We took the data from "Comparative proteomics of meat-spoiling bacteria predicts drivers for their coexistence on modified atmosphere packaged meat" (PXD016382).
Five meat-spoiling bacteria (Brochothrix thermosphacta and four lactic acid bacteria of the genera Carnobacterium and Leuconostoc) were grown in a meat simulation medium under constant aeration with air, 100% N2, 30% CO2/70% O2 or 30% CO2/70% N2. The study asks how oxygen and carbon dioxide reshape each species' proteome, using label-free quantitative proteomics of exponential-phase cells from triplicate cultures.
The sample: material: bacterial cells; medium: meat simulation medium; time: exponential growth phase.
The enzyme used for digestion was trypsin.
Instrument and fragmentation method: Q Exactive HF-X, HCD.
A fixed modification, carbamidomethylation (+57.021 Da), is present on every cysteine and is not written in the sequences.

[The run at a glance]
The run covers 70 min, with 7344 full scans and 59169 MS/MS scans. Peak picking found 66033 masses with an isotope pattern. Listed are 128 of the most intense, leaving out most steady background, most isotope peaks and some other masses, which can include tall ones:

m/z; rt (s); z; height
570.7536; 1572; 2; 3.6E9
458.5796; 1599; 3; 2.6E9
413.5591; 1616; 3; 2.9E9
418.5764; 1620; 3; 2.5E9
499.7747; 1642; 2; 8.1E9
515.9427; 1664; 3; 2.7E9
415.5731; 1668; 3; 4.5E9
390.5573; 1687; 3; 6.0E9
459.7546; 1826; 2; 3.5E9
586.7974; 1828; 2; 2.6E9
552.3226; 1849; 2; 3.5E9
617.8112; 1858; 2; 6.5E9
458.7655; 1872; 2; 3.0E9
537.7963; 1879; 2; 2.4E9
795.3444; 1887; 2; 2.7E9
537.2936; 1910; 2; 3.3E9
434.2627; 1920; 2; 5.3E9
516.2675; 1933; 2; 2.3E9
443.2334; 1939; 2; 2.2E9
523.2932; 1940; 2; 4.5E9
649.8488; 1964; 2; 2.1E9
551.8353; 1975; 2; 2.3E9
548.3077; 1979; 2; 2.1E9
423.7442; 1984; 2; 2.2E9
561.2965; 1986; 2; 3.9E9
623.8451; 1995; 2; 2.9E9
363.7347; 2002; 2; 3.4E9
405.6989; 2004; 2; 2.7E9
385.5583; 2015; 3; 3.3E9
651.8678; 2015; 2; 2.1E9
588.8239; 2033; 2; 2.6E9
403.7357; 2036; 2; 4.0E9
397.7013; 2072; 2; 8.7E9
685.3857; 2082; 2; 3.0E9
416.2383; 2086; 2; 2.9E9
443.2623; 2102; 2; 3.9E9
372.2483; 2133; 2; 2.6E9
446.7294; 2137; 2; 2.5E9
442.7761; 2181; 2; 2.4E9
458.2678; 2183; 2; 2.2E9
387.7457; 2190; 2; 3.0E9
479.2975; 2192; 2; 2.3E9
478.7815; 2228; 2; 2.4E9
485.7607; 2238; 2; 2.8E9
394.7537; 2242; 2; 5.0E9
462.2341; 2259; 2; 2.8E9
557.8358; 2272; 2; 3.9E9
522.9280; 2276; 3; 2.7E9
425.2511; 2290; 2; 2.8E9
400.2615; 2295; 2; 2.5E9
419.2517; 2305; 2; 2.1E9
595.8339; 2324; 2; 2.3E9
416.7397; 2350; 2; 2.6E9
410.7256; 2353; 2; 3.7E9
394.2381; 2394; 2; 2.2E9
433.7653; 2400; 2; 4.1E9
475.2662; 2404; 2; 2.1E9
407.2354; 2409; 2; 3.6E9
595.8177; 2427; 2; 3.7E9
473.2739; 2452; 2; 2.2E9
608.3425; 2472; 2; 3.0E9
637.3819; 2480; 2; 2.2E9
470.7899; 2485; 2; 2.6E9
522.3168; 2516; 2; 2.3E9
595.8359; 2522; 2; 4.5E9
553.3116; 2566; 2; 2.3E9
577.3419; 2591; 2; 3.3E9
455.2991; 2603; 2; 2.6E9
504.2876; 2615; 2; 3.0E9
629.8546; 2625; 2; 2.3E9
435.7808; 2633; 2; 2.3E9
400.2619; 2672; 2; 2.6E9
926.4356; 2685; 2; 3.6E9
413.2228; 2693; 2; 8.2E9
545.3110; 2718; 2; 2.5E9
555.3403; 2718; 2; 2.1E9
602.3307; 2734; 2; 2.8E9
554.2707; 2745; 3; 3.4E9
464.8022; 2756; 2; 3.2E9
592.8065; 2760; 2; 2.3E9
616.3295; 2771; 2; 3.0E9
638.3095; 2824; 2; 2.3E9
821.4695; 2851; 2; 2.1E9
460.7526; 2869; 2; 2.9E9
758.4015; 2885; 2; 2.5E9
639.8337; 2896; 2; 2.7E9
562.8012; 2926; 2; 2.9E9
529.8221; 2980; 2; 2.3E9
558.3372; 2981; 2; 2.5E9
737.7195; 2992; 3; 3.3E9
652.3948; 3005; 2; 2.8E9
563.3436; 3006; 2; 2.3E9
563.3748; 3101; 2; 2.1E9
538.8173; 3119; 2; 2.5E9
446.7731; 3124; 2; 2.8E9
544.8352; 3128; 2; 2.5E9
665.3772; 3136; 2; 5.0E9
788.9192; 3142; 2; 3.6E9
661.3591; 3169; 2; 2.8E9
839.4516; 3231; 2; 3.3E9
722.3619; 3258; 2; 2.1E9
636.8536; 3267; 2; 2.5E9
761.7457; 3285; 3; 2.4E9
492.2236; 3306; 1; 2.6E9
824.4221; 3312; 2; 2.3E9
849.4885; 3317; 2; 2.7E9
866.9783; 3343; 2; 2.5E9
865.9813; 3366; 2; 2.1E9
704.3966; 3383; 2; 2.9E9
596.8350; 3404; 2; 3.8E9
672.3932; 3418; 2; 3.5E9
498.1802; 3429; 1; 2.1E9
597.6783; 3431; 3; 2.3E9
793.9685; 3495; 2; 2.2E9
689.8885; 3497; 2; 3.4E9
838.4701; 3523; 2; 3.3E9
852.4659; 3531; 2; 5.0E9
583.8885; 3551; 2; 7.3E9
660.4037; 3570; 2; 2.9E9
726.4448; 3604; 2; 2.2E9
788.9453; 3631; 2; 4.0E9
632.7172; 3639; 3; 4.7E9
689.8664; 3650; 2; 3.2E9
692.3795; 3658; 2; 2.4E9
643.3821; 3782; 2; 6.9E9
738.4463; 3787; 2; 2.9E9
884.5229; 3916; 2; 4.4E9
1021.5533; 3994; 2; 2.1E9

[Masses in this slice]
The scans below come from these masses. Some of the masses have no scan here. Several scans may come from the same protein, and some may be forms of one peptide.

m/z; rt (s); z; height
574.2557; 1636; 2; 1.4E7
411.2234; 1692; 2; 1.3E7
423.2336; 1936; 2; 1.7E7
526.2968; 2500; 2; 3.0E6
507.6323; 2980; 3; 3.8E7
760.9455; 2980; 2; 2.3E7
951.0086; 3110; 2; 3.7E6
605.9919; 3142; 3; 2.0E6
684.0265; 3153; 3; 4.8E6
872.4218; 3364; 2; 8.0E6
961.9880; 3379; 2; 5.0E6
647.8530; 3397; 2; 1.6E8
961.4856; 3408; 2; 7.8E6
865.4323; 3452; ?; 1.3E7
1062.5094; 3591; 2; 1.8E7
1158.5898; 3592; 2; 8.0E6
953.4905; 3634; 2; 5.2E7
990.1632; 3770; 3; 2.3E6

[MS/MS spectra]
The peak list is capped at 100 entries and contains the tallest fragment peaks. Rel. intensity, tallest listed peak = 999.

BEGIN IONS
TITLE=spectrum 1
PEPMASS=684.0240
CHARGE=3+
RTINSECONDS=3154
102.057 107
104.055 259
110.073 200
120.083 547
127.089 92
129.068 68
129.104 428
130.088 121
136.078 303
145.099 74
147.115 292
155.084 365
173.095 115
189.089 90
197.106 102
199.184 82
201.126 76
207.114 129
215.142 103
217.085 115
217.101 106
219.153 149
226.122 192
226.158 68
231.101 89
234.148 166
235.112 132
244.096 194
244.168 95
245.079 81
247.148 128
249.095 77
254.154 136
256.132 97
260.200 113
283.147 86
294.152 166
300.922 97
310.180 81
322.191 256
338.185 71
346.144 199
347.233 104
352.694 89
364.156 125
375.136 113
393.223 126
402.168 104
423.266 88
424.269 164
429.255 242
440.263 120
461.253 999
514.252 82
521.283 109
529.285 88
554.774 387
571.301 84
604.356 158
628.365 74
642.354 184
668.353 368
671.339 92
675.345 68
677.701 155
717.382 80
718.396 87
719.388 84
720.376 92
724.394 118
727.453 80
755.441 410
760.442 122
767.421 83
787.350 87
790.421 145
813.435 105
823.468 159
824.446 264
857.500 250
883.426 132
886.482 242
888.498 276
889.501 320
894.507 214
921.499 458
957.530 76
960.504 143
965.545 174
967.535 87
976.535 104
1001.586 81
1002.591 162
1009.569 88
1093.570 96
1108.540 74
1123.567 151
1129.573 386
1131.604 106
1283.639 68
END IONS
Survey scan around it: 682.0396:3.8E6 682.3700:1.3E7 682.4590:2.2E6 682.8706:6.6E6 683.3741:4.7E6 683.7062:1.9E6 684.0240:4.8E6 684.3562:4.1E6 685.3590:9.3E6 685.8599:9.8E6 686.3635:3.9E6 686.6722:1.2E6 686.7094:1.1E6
Peak annotations: {"y1": 147.115, "y2": 294.152, "y3": 393.223, "y4": 521.283, "y5": 668.353, "y6": 767.421, "y7": 824.446, "y8": 921.499, "y8²⁺": 461.253, "b6": 642.354, "b7": 755.441, "b8": 886.482, "b9": 957.530, "b11": 1129.573, "b13": 1283.639, "y1-H2O": 129.104, "y1-NH3": 130.088, "y5-CH4SO": 604.356, "y7-CH4SO": 760.442, "y8-CH4SO": 857.500, "y8-CH4SO²⁺": 429.255, "int(AGD)": 244.096, "int(PGV)": 254.154, "int(MAGD)": 375.136, "int(PGVFQ)": 529.285, "immonium E": 102.057, "immonium M": 104.055, "immonium F": 120.083}
Peptide call: KIGVDEIMAGDPGVFQVM(+15.99)K
Probability correct: 99%

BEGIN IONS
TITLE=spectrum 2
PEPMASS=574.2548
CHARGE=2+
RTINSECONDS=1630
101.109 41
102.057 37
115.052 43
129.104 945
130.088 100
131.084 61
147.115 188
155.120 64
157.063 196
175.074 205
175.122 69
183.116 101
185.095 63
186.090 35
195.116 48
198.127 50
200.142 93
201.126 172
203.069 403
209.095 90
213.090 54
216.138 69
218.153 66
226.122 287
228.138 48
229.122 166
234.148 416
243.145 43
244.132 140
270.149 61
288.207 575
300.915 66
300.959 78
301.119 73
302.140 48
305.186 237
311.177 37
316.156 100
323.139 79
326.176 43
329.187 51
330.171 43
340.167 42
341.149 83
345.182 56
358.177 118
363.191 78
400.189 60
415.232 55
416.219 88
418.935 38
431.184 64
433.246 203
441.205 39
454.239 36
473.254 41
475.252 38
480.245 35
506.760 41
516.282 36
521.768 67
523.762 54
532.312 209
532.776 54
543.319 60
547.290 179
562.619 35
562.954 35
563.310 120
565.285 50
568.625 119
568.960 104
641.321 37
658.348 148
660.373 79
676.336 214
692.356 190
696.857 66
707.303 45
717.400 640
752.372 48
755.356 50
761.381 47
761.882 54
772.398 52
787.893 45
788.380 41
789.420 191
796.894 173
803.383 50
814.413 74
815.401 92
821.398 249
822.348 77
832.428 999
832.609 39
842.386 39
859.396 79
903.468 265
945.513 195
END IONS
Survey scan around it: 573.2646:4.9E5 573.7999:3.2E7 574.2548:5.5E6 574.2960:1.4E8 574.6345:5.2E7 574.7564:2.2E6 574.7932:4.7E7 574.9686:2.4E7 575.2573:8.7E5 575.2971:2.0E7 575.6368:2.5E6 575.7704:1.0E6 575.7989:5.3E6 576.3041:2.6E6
Peak annotations: {"y1": 175.122, "y6": 707.303, "b2": 213.090, "b3": 326.176, "b4": 441.205, "a2": 185.095, "immonium E": 102.057}
Peptide call: DPLDNDESSR
Probability correct: 90%
Probably co-isolated: KAETLDNKEESLESK, 3+, precursor 574.30. Ions: y1 147.115, b2 200.142, y2 234.148, b3 329.187, y3 363.191, b5 543.319, y5 563.310, b6 658.348, y6 692.356, b7 772.398, y7 821.398

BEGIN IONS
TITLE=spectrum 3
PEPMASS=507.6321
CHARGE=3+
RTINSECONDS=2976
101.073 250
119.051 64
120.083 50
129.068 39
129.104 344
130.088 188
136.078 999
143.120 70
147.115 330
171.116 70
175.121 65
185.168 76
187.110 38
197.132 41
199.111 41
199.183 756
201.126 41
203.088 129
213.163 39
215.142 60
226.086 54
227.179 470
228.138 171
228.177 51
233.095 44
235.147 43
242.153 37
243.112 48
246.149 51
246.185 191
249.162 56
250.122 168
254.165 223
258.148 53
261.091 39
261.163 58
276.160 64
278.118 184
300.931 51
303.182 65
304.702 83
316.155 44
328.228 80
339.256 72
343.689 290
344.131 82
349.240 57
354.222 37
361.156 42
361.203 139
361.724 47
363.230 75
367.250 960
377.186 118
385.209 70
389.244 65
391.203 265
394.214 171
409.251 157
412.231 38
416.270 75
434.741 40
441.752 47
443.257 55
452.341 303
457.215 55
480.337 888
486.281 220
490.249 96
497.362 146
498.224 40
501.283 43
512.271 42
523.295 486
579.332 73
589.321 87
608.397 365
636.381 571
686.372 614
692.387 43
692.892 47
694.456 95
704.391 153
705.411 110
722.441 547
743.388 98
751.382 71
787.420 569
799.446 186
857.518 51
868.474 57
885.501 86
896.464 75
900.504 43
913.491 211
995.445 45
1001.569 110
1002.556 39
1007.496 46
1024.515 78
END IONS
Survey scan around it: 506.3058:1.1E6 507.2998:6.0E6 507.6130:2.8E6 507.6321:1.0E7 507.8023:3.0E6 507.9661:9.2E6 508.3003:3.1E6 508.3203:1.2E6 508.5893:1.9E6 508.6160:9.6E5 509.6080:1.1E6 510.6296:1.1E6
Peak annotations: {"y1": 147.115, "y2": 246.185, "y3": 409.251, "y4": 523.295, "y5": 636.381, "y6": 799.446, "y7": 913.491, "b2": 254.165, "b3": 367.250, "b4": 480.337, "b5": 608.397, "b5²⁺": 304.702, "b6": 722.441, "b6²⁺": 361.724, "b7": 885.501, "b7²⁺": 443.257, "y1-H2O": 129.104, "y1-NH3": 130.088, "y7-NH3": 896.464, "y8-NH3": 1024.515, "b3-H2O": 349.240, "b3-H2O²⁺": 175.121, "b6-NH3": 705.411, "b7-NH3": 868.474, "b7-NH3²⁺": 434.741, "a3": 339.256, "a4": 452.341, "int(LI-CO)": 199.183, "int(LI)": 227.179, "int(LN)": 228.138, "int(IQ)": 242.153, "int(QN)": 243.112, "int(NY-CO)": 250.122, "int(NY)": 278.118, "int(NYV)": 377.186, "int(NYL)": 391.203, "immonium Q": 101.073, "immonium Y": 136.078}
Peptide call: RPLIQNYLNYVK
Probability correct: 99%

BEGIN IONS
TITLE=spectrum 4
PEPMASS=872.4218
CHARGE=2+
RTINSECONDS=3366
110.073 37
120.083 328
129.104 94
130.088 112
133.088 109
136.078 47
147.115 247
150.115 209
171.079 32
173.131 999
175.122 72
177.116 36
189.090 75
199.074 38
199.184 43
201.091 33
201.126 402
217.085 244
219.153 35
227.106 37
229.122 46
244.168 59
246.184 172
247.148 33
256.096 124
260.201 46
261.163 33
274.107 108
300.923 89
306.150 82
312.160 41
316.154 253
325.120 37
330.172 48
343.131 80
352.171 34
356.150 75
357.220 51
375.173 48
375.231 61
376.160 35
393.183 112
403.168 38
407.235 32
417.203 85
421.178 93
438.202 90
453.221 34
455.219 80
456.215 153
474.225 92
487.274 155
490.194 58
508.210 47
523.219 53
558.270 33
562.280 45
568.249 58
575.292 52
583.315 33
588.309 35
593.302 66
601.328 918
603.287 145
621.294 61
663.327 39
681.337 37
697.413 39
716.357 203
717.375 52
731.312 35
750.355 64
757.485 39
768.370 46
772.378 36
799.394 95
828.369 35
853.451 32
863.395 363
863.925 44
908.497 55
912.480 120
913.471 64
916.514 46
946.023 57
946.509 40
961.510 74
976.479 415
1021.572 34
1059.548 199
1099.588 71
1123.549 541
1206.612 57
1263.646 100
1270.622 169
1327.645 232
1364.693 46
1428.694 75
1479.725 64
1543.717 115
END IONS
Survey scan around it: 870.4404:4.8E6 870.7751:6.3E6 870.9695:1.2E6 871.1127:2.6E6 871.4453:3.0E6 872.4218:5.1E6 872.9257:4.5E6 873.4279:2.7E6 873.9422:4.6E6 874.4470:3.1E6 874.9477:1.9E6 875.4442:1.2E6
Peak annotations: {"y1": 147.115, "y2": 246.184, "y3": 375.231, "y5": 601.328, "y6": 716.357, "y7": 863.395, "y8": 976.479, "y9": 1123.549, "y9²⁺": 562.280, "y10": 1270.622, "y11": 1327.645, "y12": 1428.694, "y13": 1543.717, "b2": 201.126, "b3": 316.154, "b4": 417.203, "b5": 474.225, "b6": 621.294, "b7": 768.370, "y1-H2O": 129.104, "y1-NH3": 130.088, "y3-H2O": 357.220, "y5-H2O": 583.315, "y7-CH4SO": 799.394, "y8-CH4SO": 912.480, "y9-CH4SO": 1059.548, "y11-CH4SO": 1263.646, "y12-CH4SO": 1364.693, "y13-CH4SO": 1479.725, "b5-H2O": 456.215, "b6-H2O": 603.287, "b7-H2O": 750.355, "a2": 173.131, "a6": 593.302, "int(DT-CO)": 189.090, "int(DT-H2O)": 199.074, "int(DT)": 217.085, "int(PE)": 227.106, "int(ID)": 229.122, "int(DTG-H2O)": 256.096, "int(FL)": 261.163, "int(DTG)": 274.107, "int(TGF)": 306.150, "int(IDT-H2O)": 312.160, "int(IDT)": 330.172, "int(GFF)": 352.171, "int(PEE)": 356.150, "int(LM(+15.99)D)": 376.160, "int(DTGF)": 421.178, "int(TGFF)": 453.221, "int(PEEV)": 455.219, "immonium F": 120.083}
Peptide call: SIDTGFFLM(+15.99)DPEEVK
Probability correct: 99%

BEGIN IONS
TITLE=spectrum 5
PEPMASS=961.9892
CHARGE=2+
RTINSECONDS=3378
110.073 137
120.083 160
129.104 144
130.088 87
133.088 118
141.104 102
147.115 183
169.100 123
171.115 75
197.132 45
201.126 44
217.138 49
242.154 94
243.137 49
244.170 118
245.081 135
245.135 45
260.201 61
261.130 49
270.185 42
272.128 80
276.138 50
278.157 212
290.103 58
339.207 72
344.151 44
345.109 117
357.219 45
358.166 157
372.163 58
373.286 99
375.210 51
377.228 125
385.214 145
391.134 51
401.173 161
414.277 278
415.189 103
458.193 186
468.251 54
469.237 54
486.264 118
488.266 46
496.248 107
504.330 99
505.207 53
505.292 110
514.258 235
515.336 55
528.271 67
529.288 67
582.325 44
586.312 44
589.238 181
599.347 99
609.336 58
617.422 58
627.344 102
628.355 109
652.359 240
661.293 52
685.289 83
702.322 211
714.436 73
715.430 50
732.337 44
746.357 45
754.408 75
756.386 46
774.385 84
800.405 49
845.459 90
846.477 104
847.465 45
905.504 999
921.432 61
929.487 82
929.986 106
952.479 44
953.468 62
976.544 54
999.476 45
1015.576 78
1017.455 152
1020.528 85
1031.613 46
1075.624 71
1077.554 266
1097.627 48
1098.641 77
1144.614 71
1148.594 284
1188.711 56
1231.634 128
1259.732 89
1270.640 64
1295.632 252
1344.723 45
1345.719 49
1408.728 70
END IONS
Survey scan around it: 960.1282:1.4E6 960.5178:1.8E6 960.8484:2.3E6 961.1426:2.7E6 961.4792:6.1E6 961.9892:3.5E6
Peak annotations: {"y1": 147.115, "y2": 278.157, "y3": 377.228, "y4": 505.292, "y5": 652.359, "y8": 905.504, "y9": 1020.528, "y10": 1077.554, "y11": 1148.594, "y12": 1295.632, "y13": 1408.728, "b2": 171.115, "b3": 270.185, "b4": 385.214, "b5": 514.258, "b6": 627.344, "b7": 774.385, "y1-H2O": 129.104, "y1-NH3": 130.088, "y2-NH3": 261.130, "y4-NH3": 488.266, "y12-CH4SO": 1231.634, "y13-CH4SO": 1344.723, "b5-H2O": 496.248, "b6-H2O": 609.336, "b10-CH4SO": 953.468, "a4": 357.219, "a5": 486.264, "a6": 599.347, "prec-CH4SO²⁺": 929.487, "prec-H2O²⁺": 952.479, "int(GVD)": 272.128, "int(VDE)": 344.151, "int(DEI)": 358.166, "int(VFQ)": 375.210, "int(M(+15.99)AGD)": 391.134, "int(GVDE)": 401.173, "int(DEIM(+15.99))": 505.207, "int(PGVFQ)": 529.288, "int(PGVFQV)": 628.355, "immonium F": 120.083, "prec-CH4SO²⁺ isotope": 929.986, "y13-CH4SO isotope": 1345.719}
Peptide call: IGVDEIM(+15.99)AGDPGVFQVMK as its M+1 isotope
Probability correct: 99%

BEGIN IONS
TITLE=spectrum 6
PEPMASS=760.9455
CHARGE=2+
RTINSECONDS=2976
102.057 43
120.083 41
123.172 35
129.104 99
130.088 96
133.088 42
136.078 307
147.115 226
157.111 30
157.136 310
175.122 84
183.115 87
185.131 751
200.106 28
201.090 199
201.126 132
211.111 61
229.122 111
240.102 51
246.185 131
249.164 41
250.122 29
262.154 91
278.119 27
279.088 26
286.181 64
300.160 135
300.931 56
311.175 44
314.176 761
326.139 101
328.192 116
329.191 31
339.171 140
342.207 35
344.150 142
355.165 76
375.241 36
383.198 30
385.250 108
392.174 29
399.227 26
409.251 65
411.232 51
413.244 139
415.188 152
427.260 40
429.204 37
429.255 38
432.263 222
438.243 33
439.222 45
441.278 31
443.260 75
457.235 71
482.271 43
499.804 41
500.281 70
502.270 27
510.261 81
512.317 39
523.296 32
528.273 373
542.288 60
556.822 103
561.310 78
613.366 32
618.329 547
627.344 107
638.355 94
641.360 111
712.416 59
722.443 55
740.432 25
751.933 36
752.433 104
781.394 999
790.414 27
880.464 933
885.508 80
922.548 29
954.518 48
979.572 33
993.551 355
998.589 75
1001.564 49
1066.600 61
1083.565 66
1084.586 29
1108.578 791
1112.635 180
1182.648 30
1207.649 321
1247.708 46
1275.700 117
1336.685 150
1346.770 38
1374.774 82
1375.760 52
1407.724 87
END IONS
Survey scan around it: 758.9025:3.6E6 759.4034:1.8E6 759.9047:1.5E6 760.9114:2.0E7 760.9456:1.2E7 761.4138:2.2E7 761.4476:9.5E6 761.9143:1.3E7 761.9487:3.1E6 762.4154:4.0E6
The same neutral mass as scan 3, at another charge and at about the same time. The peaks in common include that scan's b6, b7, b7²⁺, y1, y2, y3 and y4.
Peak annotations: {"y1": 147.115, "y2": 246.185, "y3": 409.251, "y4": 523.296, "b6": 722.443, "b7": 885.508, "b7²⁺": 443.260, "b8": 998.589, "b8²⁺": 499.804, "b9": 1112.635, "b9²⁺": 556.822, "b10": 1275.700, "b10²⁺": 638.355, "b11": 1374.774, "y1-H2O": 129.104, "y1-NH3": 130.088, "a10": 1247.708, "a11": 1346.770, "prec-H2O²⁺": 751.933, "prec-NH3²⁺": 752.433, "immonium Y": 136.078}
Peptide call: RPLIQNYLNYVK
Probability correct: 90%
Probably co-isolated: IAEVDIVYGEGISR, 2+, precursor 760.91. Ions: y1 175.122, b2 185.131, y2 262.154, b3 314.176, y3 375.241, b4 413.244, y4 432.263, b5 528.273, y5 561.310, y6 618.329, b6 641.360, b7 740.432, y7 781.394, y8 880.464, y9 993.551, y10 1108.578, y11 1207.649, y13 1407.724

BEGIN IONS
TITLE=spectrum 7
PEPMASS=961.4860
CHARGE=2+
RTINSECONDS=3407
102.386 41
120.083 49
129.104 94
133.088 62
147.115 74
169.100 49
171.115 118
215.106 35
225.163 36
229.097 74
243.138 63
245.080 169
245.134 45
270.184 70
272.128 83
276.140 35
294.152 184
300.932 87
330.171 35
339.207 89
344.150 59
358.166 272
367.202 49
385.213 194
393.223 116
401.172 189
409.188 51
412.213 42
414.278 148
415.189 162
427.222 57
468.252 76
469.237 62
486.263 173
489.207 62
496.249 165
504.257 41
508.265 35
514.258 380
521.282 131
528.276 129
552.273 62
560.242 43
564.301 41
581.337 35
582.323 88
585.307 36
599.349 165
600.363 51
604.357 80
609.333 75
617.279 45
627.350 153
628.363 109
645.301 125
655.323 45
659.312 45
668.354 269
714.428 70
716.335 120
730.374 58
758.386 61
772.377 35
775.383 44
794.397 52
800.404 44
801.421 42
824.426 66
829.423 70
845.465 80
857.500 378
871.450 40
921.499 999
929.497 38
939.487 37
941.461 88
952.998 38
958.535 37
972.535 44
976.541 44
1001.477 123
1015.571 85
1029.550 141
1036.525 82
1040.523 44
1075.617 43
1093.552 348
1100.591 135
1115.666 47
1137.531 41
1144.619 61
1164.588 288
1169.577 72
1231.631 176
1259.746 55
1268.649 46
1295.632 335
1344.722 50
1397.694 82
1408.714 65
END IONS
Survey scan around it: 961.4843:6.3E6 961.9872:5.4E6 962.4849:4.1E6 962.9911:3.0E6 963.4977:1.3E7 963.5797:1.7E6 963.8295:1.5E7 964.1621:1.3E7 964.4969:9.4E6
Relative to scan 1, this peptide measures about 128.09 Da lighter. The peaks in common include that scan's y1, y2, y3, y4, y5 and y8. Moved by the same mass: that scan's b6 to 514.258 (b5 here), b7 to 627.350 (b6 here), b8 to 758.386 (b7 here), b9 to 829.423 (b8 here), b11 to 1001.477 (b10 here).
Peak annotations: {"y1": 147.115, "y2": 294.152, "y3": 393.223, "y4": 521.282, "y5": 668.354, "y8": 921.499, "y9": 1036.525, "y10": 1093.552, "y11": 1164.588, "y12": 1295.632, "y13": 1408.714, "b2": 171.115, "b3": 270.184, "b4": 385.213, "b5": 514.258, "b6": 627.350, "b7": 758.386, "b8": 829.423, "b10": 1001.477, "y1-H2O": 129.104, "y2-H2O": 276.140, "y4-NH3": 504.257, "y5-CH4SO": 604.357, "y8-CH4SO": 857.500, "y9-CH4SO": 972.535, "y10-CH4SO": 1029.550, "y11-CH4SO": 1100.591, "y12-CH4SO": 1231.631, "y13-CH4SO": 1344.722, "b4-H2O": 367.202, "b5-H2O": 496.249, "b6-H2O": 609.333, "b12-H2O": 1137.531, "a5": 486.263, "a6": 599.349, "int(VD)": 215.106, "int(EI)": 243.138, "int(DE)": 245.080, "int(IM)": 245.134, "int(GVD)": 272.128, "int(VDE)": 344.150, "int(DEI)": 358.166, "int(GVDE)": 401.172, "int(DEIM)": 489.207, "immonium F": 120.083}
Peptide call: IGVDEIMAGDPGVFQVM(+15.99)K
Probability correct: 99%

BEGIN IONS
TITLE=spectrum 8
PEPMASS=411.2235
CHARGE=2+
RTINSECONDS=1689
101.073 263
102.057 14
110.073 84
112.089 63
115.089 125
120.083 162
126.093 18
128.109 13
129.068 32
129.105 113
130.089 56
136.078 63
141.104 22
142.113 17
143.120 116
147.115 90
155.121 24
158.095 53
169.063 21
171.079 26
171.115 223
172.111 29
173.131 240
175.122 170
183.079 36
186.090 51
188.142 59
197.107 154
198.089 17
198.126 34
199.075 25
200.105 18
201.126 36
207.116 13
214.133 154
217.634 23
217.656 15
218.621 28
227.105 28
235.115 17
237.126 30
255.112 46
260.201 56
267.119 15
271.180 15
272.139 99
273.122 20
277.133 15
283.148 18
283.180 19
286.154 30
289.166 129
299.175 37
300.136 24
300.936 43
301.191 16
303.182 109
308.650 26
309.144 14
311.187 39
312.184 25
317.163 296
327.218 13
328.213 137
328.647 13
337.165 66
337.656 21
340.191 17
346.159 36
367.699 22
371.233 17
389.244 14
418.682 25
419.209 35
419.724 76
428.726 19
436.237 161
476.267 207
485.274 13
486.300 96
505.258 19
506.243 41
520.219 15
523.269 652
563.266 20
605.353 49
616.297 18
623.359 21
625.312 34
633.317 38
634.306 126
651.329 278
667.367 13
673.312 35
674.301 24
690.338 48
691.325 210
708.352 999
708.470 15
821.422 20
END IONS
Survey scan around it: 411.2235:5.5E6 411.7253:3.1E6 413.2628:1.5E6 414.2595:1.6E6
Peak annotations: {"y1": 175.122, "y2": 289.166, "y3": 436.237, "y4": 523.269, "y5": 651.329, "y6": 708.352, "b2": 171.115, "b3": 299.175, "y1-NH3": 158.095, "y2-NH3": 272.139, "y3-NH3": 419.209, "y4-H2O": 505.258, "y4-NH3": 506.243, "y5-H2O": 633.317, "y5-NH3": 634.306, "y5-H2O²⁺": 317.163, "y6-H2O": 690.338, "y6-NH3": 691.325, "a2": 143.120, "a3": 271.180, "int(GQ)": 186.090, "int(GQS-H2O)": 255.112, "int(GQS)": 273.122, "immonium Q": 101.073, "immonium R-NH3": 112.089, "immonium F": 120.083}
Peptide call: LGQSFNR
Probability correct: 99%

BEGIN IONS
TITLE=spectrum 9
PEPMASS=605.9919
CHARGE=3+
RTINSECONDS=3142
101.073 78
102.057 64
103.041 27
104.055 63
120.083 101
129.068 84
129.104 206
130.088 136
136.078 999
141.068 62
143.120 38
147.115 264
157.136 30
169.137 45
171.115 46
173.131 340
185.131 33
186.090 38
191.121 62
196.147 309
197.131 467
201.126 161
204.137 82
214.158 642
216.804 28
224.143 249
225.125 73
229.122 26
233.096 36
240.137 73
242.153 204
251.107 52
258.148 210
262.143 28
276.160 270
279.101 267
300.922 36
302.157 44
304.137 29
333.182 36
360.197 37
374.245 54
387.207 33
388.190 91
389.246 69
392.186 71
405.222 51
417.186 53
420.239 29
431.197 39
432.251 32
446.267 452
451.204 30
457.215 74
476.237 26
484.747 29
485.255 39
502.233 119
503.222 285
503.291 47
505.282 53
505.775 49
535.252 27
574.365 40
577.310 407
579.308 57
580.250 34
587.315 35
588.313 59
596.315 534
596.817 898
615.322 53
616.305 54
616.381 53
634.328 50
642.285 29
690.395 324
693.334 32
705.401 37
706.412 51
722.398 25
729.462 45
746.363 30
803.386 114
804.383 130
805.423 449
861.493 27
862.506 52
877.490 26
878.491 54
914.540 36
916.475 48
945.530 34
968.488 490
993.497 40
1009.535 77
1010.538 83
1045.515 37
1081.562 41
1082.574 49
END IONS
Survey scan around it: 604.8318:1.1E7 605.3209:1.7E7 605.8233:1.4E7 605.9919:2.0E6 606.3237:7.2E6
Peak annotations: {"y1": 147.115, "y2": 276.160, "y3": 389.246, "y4": 446.267, "y5": 577.310, "y6": 690.395, "y7": 805.423, "y8": 968.488, "y8²⁺": 484.747, "b8": 1009.535, "y1-H2O": 129.104, "y1-NH3": 130.088, "y2-H2O": 258.148, "y8-NH3²⁺": 476.237, "y10-H2O²⁺": 596.315, "b8-CH4SO": 945.530, "int(LMG)": 302.157, "int(LYD)": 392.186, "int(DLMG)": 417.186, "immonium Q": 101.073, "immonium E": 102.057, "immonium M": 104.055, "immonium Y": 136.078, "y10-H2O²⁺ isotope": 596.817, "b8 isotope": 1010.538}
Peptide call: SM(+15.99)KNKQLYDLMGIEK as its M+2 isotope
Probability correct: 99%

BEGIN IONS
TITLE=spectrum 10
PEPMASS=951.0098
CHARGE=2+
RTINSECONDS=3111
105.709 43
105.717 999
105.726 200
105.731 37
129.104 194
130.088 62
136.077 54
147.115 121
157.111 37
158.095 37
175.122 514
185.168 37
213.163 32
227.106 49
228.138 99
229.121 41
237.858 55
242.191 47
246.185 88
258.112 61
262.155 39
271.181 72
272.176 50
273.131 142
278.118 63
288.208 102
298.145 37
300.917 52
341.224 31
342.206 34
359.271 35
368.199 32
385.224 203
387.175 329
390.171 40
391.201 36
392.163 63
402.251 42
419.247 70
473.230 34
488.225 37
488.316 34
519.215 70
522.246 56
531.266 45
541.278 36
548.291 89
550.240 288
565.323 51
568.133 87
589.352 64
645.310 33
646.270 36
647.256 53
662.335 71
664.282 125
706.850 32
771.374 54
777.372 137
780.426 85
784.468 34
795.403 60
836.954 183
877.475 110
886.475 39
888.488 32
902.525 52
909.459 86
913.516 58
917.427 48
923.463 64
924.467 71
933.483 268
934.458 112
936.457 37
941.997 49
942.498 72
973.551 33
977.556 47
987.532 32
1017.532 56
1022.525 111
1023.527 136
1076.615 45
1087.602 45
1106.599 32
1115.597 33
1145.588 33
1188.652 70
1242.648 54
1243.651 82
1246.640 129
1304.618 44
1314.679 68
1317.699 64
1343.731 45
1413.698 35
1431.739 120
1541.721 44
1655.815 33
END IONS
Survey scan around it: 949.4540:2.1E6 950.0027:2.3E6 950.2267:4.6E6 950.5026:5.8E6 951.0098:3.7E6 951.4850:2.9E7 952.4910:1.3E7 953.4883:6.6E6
Peak annotations: {"y1": 147.115, "y2": 246.185, "y3": 359.271, "y4": 488.316, "y6": 780.426, "y7": 877.475, "y10": 1242.648, "b3": 228.138, "b6": 473.230, "b10": 923.463, "b11": 1022.525, "y1-H2O": 129.104, "y1-NH3": 130.088, "immonium Y": 136.077, "b10 isotope": 924.467, "b11 isotope": 1023.527, "y10 isotope": 1243.651}
Peptide call: GAVGGMLAHEVPYEELVK as its M+2 isotope
Probability correct: 90%

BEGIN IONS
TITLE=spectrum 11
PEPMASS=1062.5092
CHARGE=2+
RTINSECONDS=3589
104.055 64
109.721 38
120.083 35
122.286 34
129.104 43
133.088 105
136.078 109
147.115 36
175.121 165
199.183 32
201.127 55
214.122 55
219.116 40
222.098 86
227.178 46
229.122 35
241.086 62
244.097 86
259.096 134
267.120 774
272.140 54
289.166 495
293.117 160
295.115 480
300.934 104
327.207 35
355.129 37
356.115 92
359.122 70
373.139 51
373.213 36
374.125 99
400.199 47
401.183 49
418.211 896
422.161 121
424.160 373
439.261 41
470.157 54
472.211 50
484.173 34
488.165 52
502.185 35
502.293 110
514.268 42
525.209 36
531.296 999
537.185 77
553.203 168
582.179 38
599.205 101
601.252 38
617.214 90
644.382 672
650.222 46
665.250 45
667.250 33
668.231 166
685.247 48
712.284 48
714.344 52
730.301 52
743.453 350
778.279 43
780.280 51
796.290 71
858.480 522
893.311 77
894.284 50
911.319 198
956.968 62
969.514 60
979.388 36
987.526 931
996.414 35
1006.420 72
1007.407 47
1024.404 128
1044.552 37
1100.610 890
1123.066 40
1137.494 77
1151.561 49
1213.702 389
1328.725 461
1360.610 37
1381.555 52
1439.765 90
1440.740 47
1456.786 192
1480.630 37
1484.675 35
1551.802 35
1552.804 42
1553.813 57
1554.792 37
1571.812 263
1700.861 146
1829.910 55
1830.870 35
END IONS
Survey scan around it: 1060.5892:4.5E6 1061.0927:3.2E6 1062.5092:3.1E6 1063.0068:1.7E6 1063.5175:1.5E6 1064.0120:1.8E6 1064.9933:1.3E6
Peak annotations: {"y1": 175.121, "y2": 289.166, "y3": 418.211, "y4": 531.296, "y5": 644.382, "y6": 743.453, "y7": 858.480, "y8": 987.526, "y9": 1100.610, "y10": 1213.702, "y11": 1328.725, "y12": 1456.786, "y13": 1571.812, "y14": 1700.861, "y15": 1829.910, "b2": 295.115, "b3": 424.160, "b4": 553.203, "b5": 668.231, "b6": 796.290, "b7": 911.319, "b8": 1024.404, "b9": 1137.494, "b11": 1381.555, "b12": 1480.630, "y2-NH3": 272.140, "y3-H2O": 400.199, "y3-NH3": 401.183, "y4-NH3": 514.268, "y8-H2O": 969.514, "y12-NH3": 1439.765, "y13-H2O": 1553.813, "y13-NH3": 1554.792, "b5-H2O": 650.222, "b6-H2O": 778.279, "b7-H2O": 893.311, "a2": 267.120, "a4": 525.209, "a8": 996.414, "int(LL-CO)": 199.183, "int(DL-CO)": 201.127, "int(LL)": 227.178, "int(DL)": 229.122, "int(EE-H2O)": 241.086, "int(DQ)": 244.097, "int(EE)": 259.096, "int(YE)": 293.117, "int(EDQ-H2O)": 355.129, "int(EED-H2O)": 356.115, "int(DQD)": 359.122, "int(EDQ)": 373.139, "int(EED)": 374.125, "int(YEE)": 422.161, "int(DQDL)": 472.211, "int(EEDQ)": 502.185, "immonium M": 104.055, "immonium Y": 136.078}
Peptide call: MYEEDQDLLEDVIIENR
Probability correct: 99%

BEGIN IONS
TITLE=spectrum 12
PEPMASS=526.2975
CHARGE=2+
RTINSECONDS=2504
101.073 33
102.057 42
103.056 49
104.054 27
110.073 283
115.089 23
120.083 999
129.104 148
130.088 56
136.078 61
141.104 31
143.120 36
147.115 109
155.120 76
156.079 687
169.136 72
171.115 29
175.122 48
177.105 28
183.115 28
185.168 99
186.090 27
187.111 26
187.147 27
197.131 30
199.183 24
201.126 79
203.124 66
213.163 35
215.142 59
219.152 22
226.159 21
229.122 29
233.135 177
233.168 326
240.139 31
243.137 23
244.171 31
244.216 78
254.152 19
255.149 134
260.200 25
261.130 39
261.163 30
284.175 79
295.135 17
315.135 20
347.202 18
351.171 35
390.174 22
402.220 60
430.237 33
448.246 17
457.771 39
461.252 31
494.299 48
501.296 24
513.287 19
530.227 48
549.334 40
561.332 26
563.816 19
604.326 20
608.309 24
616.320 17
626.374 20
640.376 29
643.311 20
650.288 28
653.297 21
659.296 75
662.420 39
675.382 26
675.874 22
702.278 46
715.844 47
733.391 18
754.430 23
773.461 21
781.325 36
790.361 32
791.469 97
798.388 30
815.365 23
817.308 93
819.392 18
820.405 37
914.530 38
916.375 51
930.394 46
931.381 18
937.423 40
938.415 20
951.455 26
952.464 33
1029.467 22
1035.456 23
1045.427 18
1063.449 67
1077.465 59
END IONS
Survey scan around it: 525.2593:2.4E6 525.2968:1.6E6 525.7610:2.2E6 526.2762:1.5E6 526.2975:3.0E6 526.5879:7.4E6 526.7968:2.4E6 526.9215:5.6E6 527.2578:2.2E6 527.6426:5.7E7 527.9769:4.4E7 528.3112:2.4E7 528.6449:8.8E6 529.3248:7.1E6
Peak annotations: {"y1": 147.115, "y2": 260.200, "y5": 549.334, "y6": 662.420, "y7": 791.469, "b2": 261.130, "b3": 390.174, "y1-H2O": 129.104, "y1-NH3": 130.088, "b2-CH4SO": 197.131, "a2": 233.135, "prec-CH4SO²⁺": 494.299, "immonium E": 102.057, "immonium M": 104.054}
Peptide call: M(+15.99)IEISTTIK
Probability correct: 90%

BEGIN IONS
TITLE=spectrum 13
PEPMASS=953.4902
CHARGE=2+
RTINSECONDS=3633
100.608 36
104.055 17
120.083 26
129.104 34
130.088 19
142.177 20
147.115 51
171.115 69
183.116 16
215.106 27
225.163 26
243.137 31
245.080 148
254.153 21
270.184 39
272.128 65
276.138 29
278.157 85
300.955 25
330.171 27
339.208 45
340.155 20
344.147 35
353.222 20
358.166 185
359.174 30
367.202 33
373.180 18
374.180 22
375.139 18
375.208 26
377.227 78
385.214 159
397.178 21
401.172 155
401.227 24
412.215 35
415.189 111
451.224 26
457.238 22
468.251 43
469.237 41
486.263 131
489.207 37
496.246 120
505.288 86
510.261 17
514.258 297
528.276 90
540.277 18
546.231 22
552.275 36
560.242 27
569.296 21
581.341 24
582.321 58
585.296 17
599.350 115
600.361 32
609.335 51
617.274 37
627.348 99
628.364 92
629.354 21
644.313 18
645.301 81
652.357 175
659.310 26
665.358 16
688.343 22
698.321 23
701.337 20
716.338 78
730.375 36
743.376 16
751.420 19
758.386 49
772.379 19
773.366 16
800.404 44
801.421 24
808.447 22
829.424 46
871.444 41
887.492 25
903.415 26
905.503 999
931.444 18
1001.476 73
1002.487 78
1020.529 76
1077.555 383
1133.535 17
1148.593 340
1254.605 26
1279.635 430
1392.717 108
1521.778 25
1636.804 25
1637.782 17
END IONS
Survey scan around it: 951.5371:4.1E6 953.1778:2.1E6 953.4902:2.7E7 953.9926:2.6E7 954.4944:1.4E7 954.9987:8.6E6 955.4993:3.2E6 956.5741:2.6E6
Relative to scan 7, this peptide measures about 15.99 Da lighter. The peaks in common include scan 7's b3, b4, b5, b6, b7, b8, b10 and y1. Moved by the same mass: scan 7's y2 to 278.157, y3 to 377.227, y4 to 505.288, y5 to 652.357, y8 to 905.503.
Peak annotations: {"y1": 147.115, "y2": 278.157, "y3": 377.227, "y4": 505.288, "y5": 652.357, "y6": 751.420, "y7": 808.447, "y8": 905.503, "y9": 1020.529, "y10": 1077.555, "y11": 1148.593, "y12": 1279.635, "y13": 1392.717, "y14": 1521.778, "y15": 1636.804, "b2": 171.115, "b3": 270.184, "b4": 385.214, "b5": 514.258, "b6": 627.348, "b7": 758.386, "b8": 829.424, "b10": 1001.476, "y1-H2O": 129.104, "y1-NH3": 130.088, "b4-H2O": 367.202, "b5-H2O": 496.246, "b6-H2O": 609.335, "a5": 486.263, "a6": 599.350, "int(VD)": 215.106, "int(EI)": 243.137, "int(DE)": 245.080, "int(PGV)": 254.153, "int(GVD)": 272.128, "int(FQ)": 276.138, "int(DEI-H2O)": 340.155, "int(VDE)": 344.147, "int(DEI)": 358.166, "int(EIM)": 374.180, "int(MAGD)": 375.139, "int(VFQ)": 375.208, "int(GVDE)": 401.172, "int(PGVF)": 401.227, "int(VDEI)": 457.238, "int(DEIM)": 489.207, "immonium M": 104.055, "immonium F": 120.083, "b10 isotope": 1002.487}
Peptide call: IGVDEIMAGDPGVFQVMK
Probability correct: 99%

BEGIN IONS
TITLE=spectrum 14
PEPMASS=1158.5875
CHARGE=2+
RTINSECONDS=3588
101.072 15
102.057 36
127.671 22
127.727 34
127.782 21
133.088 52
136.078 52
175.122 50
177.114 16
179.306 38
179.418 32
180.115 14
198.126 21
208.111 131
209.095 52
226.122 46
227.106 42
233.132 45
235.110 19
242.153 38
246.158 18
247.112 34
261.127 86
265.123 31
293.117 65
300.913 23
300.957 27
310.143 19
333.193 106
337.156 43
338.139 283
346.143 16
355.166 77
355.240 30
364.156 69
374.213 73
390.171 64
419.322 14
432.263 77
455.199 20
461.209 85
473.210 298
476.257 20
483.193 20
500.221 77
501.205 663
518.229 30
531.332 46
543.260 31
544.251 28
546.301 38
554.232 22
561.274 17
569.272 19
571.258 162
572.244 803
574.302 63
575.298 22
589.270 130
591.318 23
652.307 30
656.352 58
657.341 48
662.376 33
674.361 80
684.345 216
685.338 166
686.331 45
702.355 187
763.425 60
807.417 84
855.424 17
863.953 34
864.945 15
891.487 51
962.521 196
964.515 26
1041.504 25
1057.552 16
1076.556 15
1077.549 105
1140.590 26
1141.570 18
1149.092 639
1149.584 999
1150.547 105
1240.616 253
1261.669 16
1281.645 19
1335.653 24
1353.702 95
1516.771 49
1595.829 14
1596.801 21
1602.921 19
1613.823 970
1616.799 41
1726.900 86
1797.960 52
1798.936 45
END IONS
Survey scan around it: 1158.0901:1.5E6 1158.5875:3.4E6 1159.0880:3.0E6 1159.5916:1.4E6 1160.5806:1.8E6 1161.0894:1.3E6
Peak annotations: {"y1": 175.122, "y2": 246.158, "y3": 333.193, "y4": 432.263, "y5": 531.332, "y6": 662.376, "y7": 763.425, "y8": 891.487, "y9": 962.521, "y10": 1077.549, "y11": 1240.616, "y12": 1353.702, "y13": 1516.771, "y14": 1613.823, "y14²⁺": 807.417, "y15": 1726.900, "y15²⁺": 863.953, "y16": 1797.960, "b2": 226.122, "b3": 355.166, "b4": 518.229, "b5": 589.270, "b6": 702.355, "y14-NH3": 1596.801, "b2-H2O": 208.111, "b2-NH3": 209.095, "b3-H2O": 337.156, "b3-NH3": 338.139, "b4-H2O": 500.221, "b4-NH3": 501.205, "b5-H2O": 571.258, "b5-NH3": 572.244, "b6-H2O": 684.345, "b9-H2O": 1057.552, "b11-H2O": 1335.653, "a1": 101.072, "a2": 198.126, "a5": 561.274, "a6": 674.361, "prec-H2O²⁺": 1149.092, "prec-NH3²⁺": 1149.584, "int(PE)": 227.106, "int(PY-CO)": 233.132, "int(YA)": 235.110, "int(PY)": 261.127, "int(EY-CO)": 265.123, "int(EY)": 293.117, "int(EYA-H2O)": 346.143, "int(EYA)": 364.156, "int(LPY)": 374.213, "int(PEY)": 390.171, "int(PEYA)": 461.209, "int(PYIYD)": 652.307, "immonium E": 102.057, "immonium Y": 136.078}
Peptide call: QPEYALPYIYDAQTMVVSAR as its M+1 isotope
Probability correct: 99%

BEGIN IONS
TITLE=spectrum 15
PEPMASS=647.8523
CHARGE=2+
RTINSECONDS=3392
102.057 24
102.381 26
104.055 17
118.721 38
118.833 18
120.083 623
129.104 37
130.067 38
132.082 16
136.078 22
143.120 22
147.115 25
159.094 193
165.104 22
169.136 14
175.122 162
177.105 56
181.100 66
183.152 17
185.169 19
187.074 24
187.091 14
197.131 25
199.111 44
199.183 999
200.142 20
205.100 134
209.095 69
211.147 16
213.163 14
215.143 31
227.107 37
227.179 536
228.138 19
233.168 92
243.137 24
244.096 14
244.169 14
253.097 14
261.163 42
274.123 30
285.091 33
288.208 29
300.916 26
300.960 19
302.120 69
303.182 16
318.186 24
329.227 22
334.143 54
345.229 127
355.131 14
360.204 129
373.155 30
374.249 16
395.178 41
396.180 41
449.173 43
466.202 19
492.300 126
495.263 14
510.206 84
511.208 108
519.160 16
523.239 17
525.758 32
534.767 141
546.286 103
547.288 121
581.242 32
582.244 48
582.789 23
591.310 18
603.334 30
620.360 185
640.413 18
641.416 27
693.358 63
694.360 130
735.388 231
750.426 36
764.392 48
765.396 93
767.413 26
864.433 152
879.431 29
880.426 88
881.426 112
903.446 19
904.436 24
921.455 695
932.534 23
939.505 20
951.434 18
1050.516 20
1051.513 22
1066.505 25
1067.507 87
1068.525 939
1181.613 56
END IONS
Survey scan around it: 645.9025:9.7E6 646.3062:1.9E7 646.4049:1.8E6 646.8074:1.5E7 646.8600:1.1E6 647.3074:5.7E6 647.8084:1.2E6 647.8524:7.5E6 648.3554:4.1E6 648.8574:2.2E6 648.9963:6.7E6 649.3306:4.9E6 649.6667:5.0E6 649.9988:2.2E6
Peak annotations: {"y1": 175.122, "y2": 288.208, "y3": 345.229, "y4": 492.300, "y5": 620.360, "y6": 735.388, "y7": 864.433, "y8": 921.455, "y9": 1068.525, "y9²⁺": 534.767, "y10": 1181.613, "y10²⁺": 591.310, "b2": 227.179, "b3": 374.249, "y5-NH3": 603.334, "y8-H2O": 903.446, "y8-NH3": 904.436, "y9-H2O": 1050.516, "y9-H2O²⁺": 525.758, "a2": 199.183, "int(FG-CO)": 177.105, "int(GE)": 187.074, "int(FG)": 205.100, "int(LF-CO)": 233.168, "int(DQ)": 244.096, "int(LF)": 261.163, "int(LFG)": 318.186, "int(FGE)": 334.143, "int(FGED)": 449.173, "immonium E": 102.057, "immonium F": 120.083, "y9-H2O isotope": 1051.513}
Peptide call: LLFGEDQFGLR
Probability correct: 99%

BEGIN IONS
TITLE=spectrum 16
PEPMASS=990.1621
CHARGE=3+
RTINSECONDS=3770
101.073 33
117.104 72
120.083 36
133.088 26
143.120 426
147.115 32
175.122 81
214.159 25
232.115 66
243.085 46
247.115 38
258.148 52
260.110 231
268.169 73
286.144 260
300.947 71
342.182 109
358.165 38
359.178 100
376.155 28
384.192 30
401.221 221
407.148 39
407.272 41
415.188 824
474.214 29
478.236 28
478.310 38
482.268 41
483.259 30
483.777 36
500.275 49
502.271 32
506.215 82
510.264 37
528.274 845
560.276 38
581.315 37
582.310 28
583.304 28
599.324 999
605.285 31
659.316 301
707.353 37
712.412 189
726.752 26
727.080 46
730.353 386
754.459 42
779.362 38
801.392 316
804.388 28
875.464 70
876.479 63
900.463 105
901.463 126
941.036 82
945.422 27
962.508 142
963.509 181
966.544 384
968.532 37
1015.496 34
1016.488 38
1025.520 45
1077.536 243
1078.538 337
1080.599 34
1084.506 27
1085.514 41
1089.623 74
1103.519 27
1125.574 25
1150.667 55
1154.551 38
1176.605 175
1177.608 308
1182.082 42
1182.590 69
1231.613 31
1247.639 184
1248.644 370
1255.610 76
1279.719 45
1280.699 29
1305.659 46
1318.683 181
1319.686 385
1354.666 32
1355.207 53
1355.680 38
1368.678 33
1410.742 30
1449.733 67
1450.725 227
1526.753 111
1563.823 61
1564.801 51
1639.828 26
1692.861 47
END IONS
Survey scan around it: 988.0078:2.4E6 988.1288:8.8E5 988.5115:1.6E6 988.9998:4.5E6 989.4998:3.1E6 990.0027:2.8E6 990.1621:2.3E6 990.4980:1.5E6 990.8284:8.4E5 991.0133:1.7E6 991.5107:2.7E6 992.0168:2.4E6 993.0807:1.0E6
Peak annotations: {"y1": 147.115, "y3": 407.272, "y4": 478.310, "y6": 754.459, "y8": 966.544, "y8²⁺": 483.777, "y10": 1150.667, "y11": 1279.719, "y12": 1410.742, "y20²⁺": 1182.082, "y21²⁺": 1231.613, "y23²⁺": 1354.666, "b2": 260.110, "b3": 359.178, "b4": 506.215, "b5": 605.285, "b13²⁺": 779.362, "y17-NH3²⁺": 1016.488, "a2": 232.115, "immonium Q": 101.073, "immonium F": 120.083, "y20²⁺ isotope": 1182.590}
Peptide call: VCVM(+15.99)VNSLMHNQQMEAIPDYLAFLK as its M+1 isotope
Probability correct: 60%
Runners-up: VCVM(+15.99)VNSLMHN(+0.98)QQMEAIPDYLAFLK (prob. 15%); VCVM(+15.99)VNSLMHNQQ(+0.98)MEAIPDYLAFLK (prob. 5%)
The extra dalton could be deamidation or an isotope peak.

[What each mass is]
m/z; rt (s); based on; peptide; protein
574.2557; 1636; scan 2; DPLDNDESSR; Magnesium transporter (A0A1D2K7D8)
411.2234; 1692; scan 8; LGQSFNR; yrrN
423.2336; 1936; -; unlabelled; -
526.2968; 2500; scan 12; M(+15.99)IEISTTIK; yrrN
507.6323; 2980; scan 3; RPLIQNYLNYVK; yrrN
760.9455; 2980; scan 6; RPLIQNYLNYVK; yrrN
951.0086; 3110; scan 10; GAVGGMLAHEVPYEELVK as its M+2 isotope; yrrN
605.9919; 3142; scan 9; SM(+15.99)KNKQLYDLMGIEK as its M+2 isotope; Magnesium transporter (A0A1D2K7D8)
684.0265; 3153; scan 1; KIGVDEIMAGDPGVFQVM(+15.99)K; yrrN
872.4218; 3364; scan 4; SIDTGFFLM(+15.99)DPEEVK; yrrN
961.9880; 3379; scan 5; IGVDEIM(+15.99)AGDPGVFQVMK as its M+1 isotope; yrrN
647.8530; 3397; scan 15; LLFGEDQFGLR; yrrN
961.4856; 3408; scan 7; IGVDEIMAGDPGVFQVM(+15.99)K; yrrN
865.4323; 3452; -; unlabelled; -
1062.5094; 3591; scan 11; MYEEDQDLLEDVIIENR; Magnesium transporter (A0A1D2K7D8)
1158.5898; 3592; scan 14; QPEYALPYIYDAQTMVVSAR as its M+1 isotope; yrrN
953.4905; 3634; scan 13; IGVDEIMAGDPGVFQVMK; yrrN
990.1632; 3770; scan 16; VCVM(+15.99)VNSLMHNQQMEAIPDYLAFLK as its M+1 isotope (uncertain); yrrN

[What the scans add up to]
- Scans 1, 3, 4, 5, 6, 7, 8, 10, 12, 13, 14, 15 and 16: 10 peptides of Peptidase U32 (yrrN, A0A1D2L7X8). These scans cover residues 1-9, 25-42, 59-122, 131-148, 172-183 and 292-306 of its 306 residues.
- Scans 2, 9 and 11: 3 peptides of Magnesium transporter (BTBSAS_30075, A0A1D2K7D8). These scans cover residues 52-61, 166-180 and 207-223 of its 314 residues.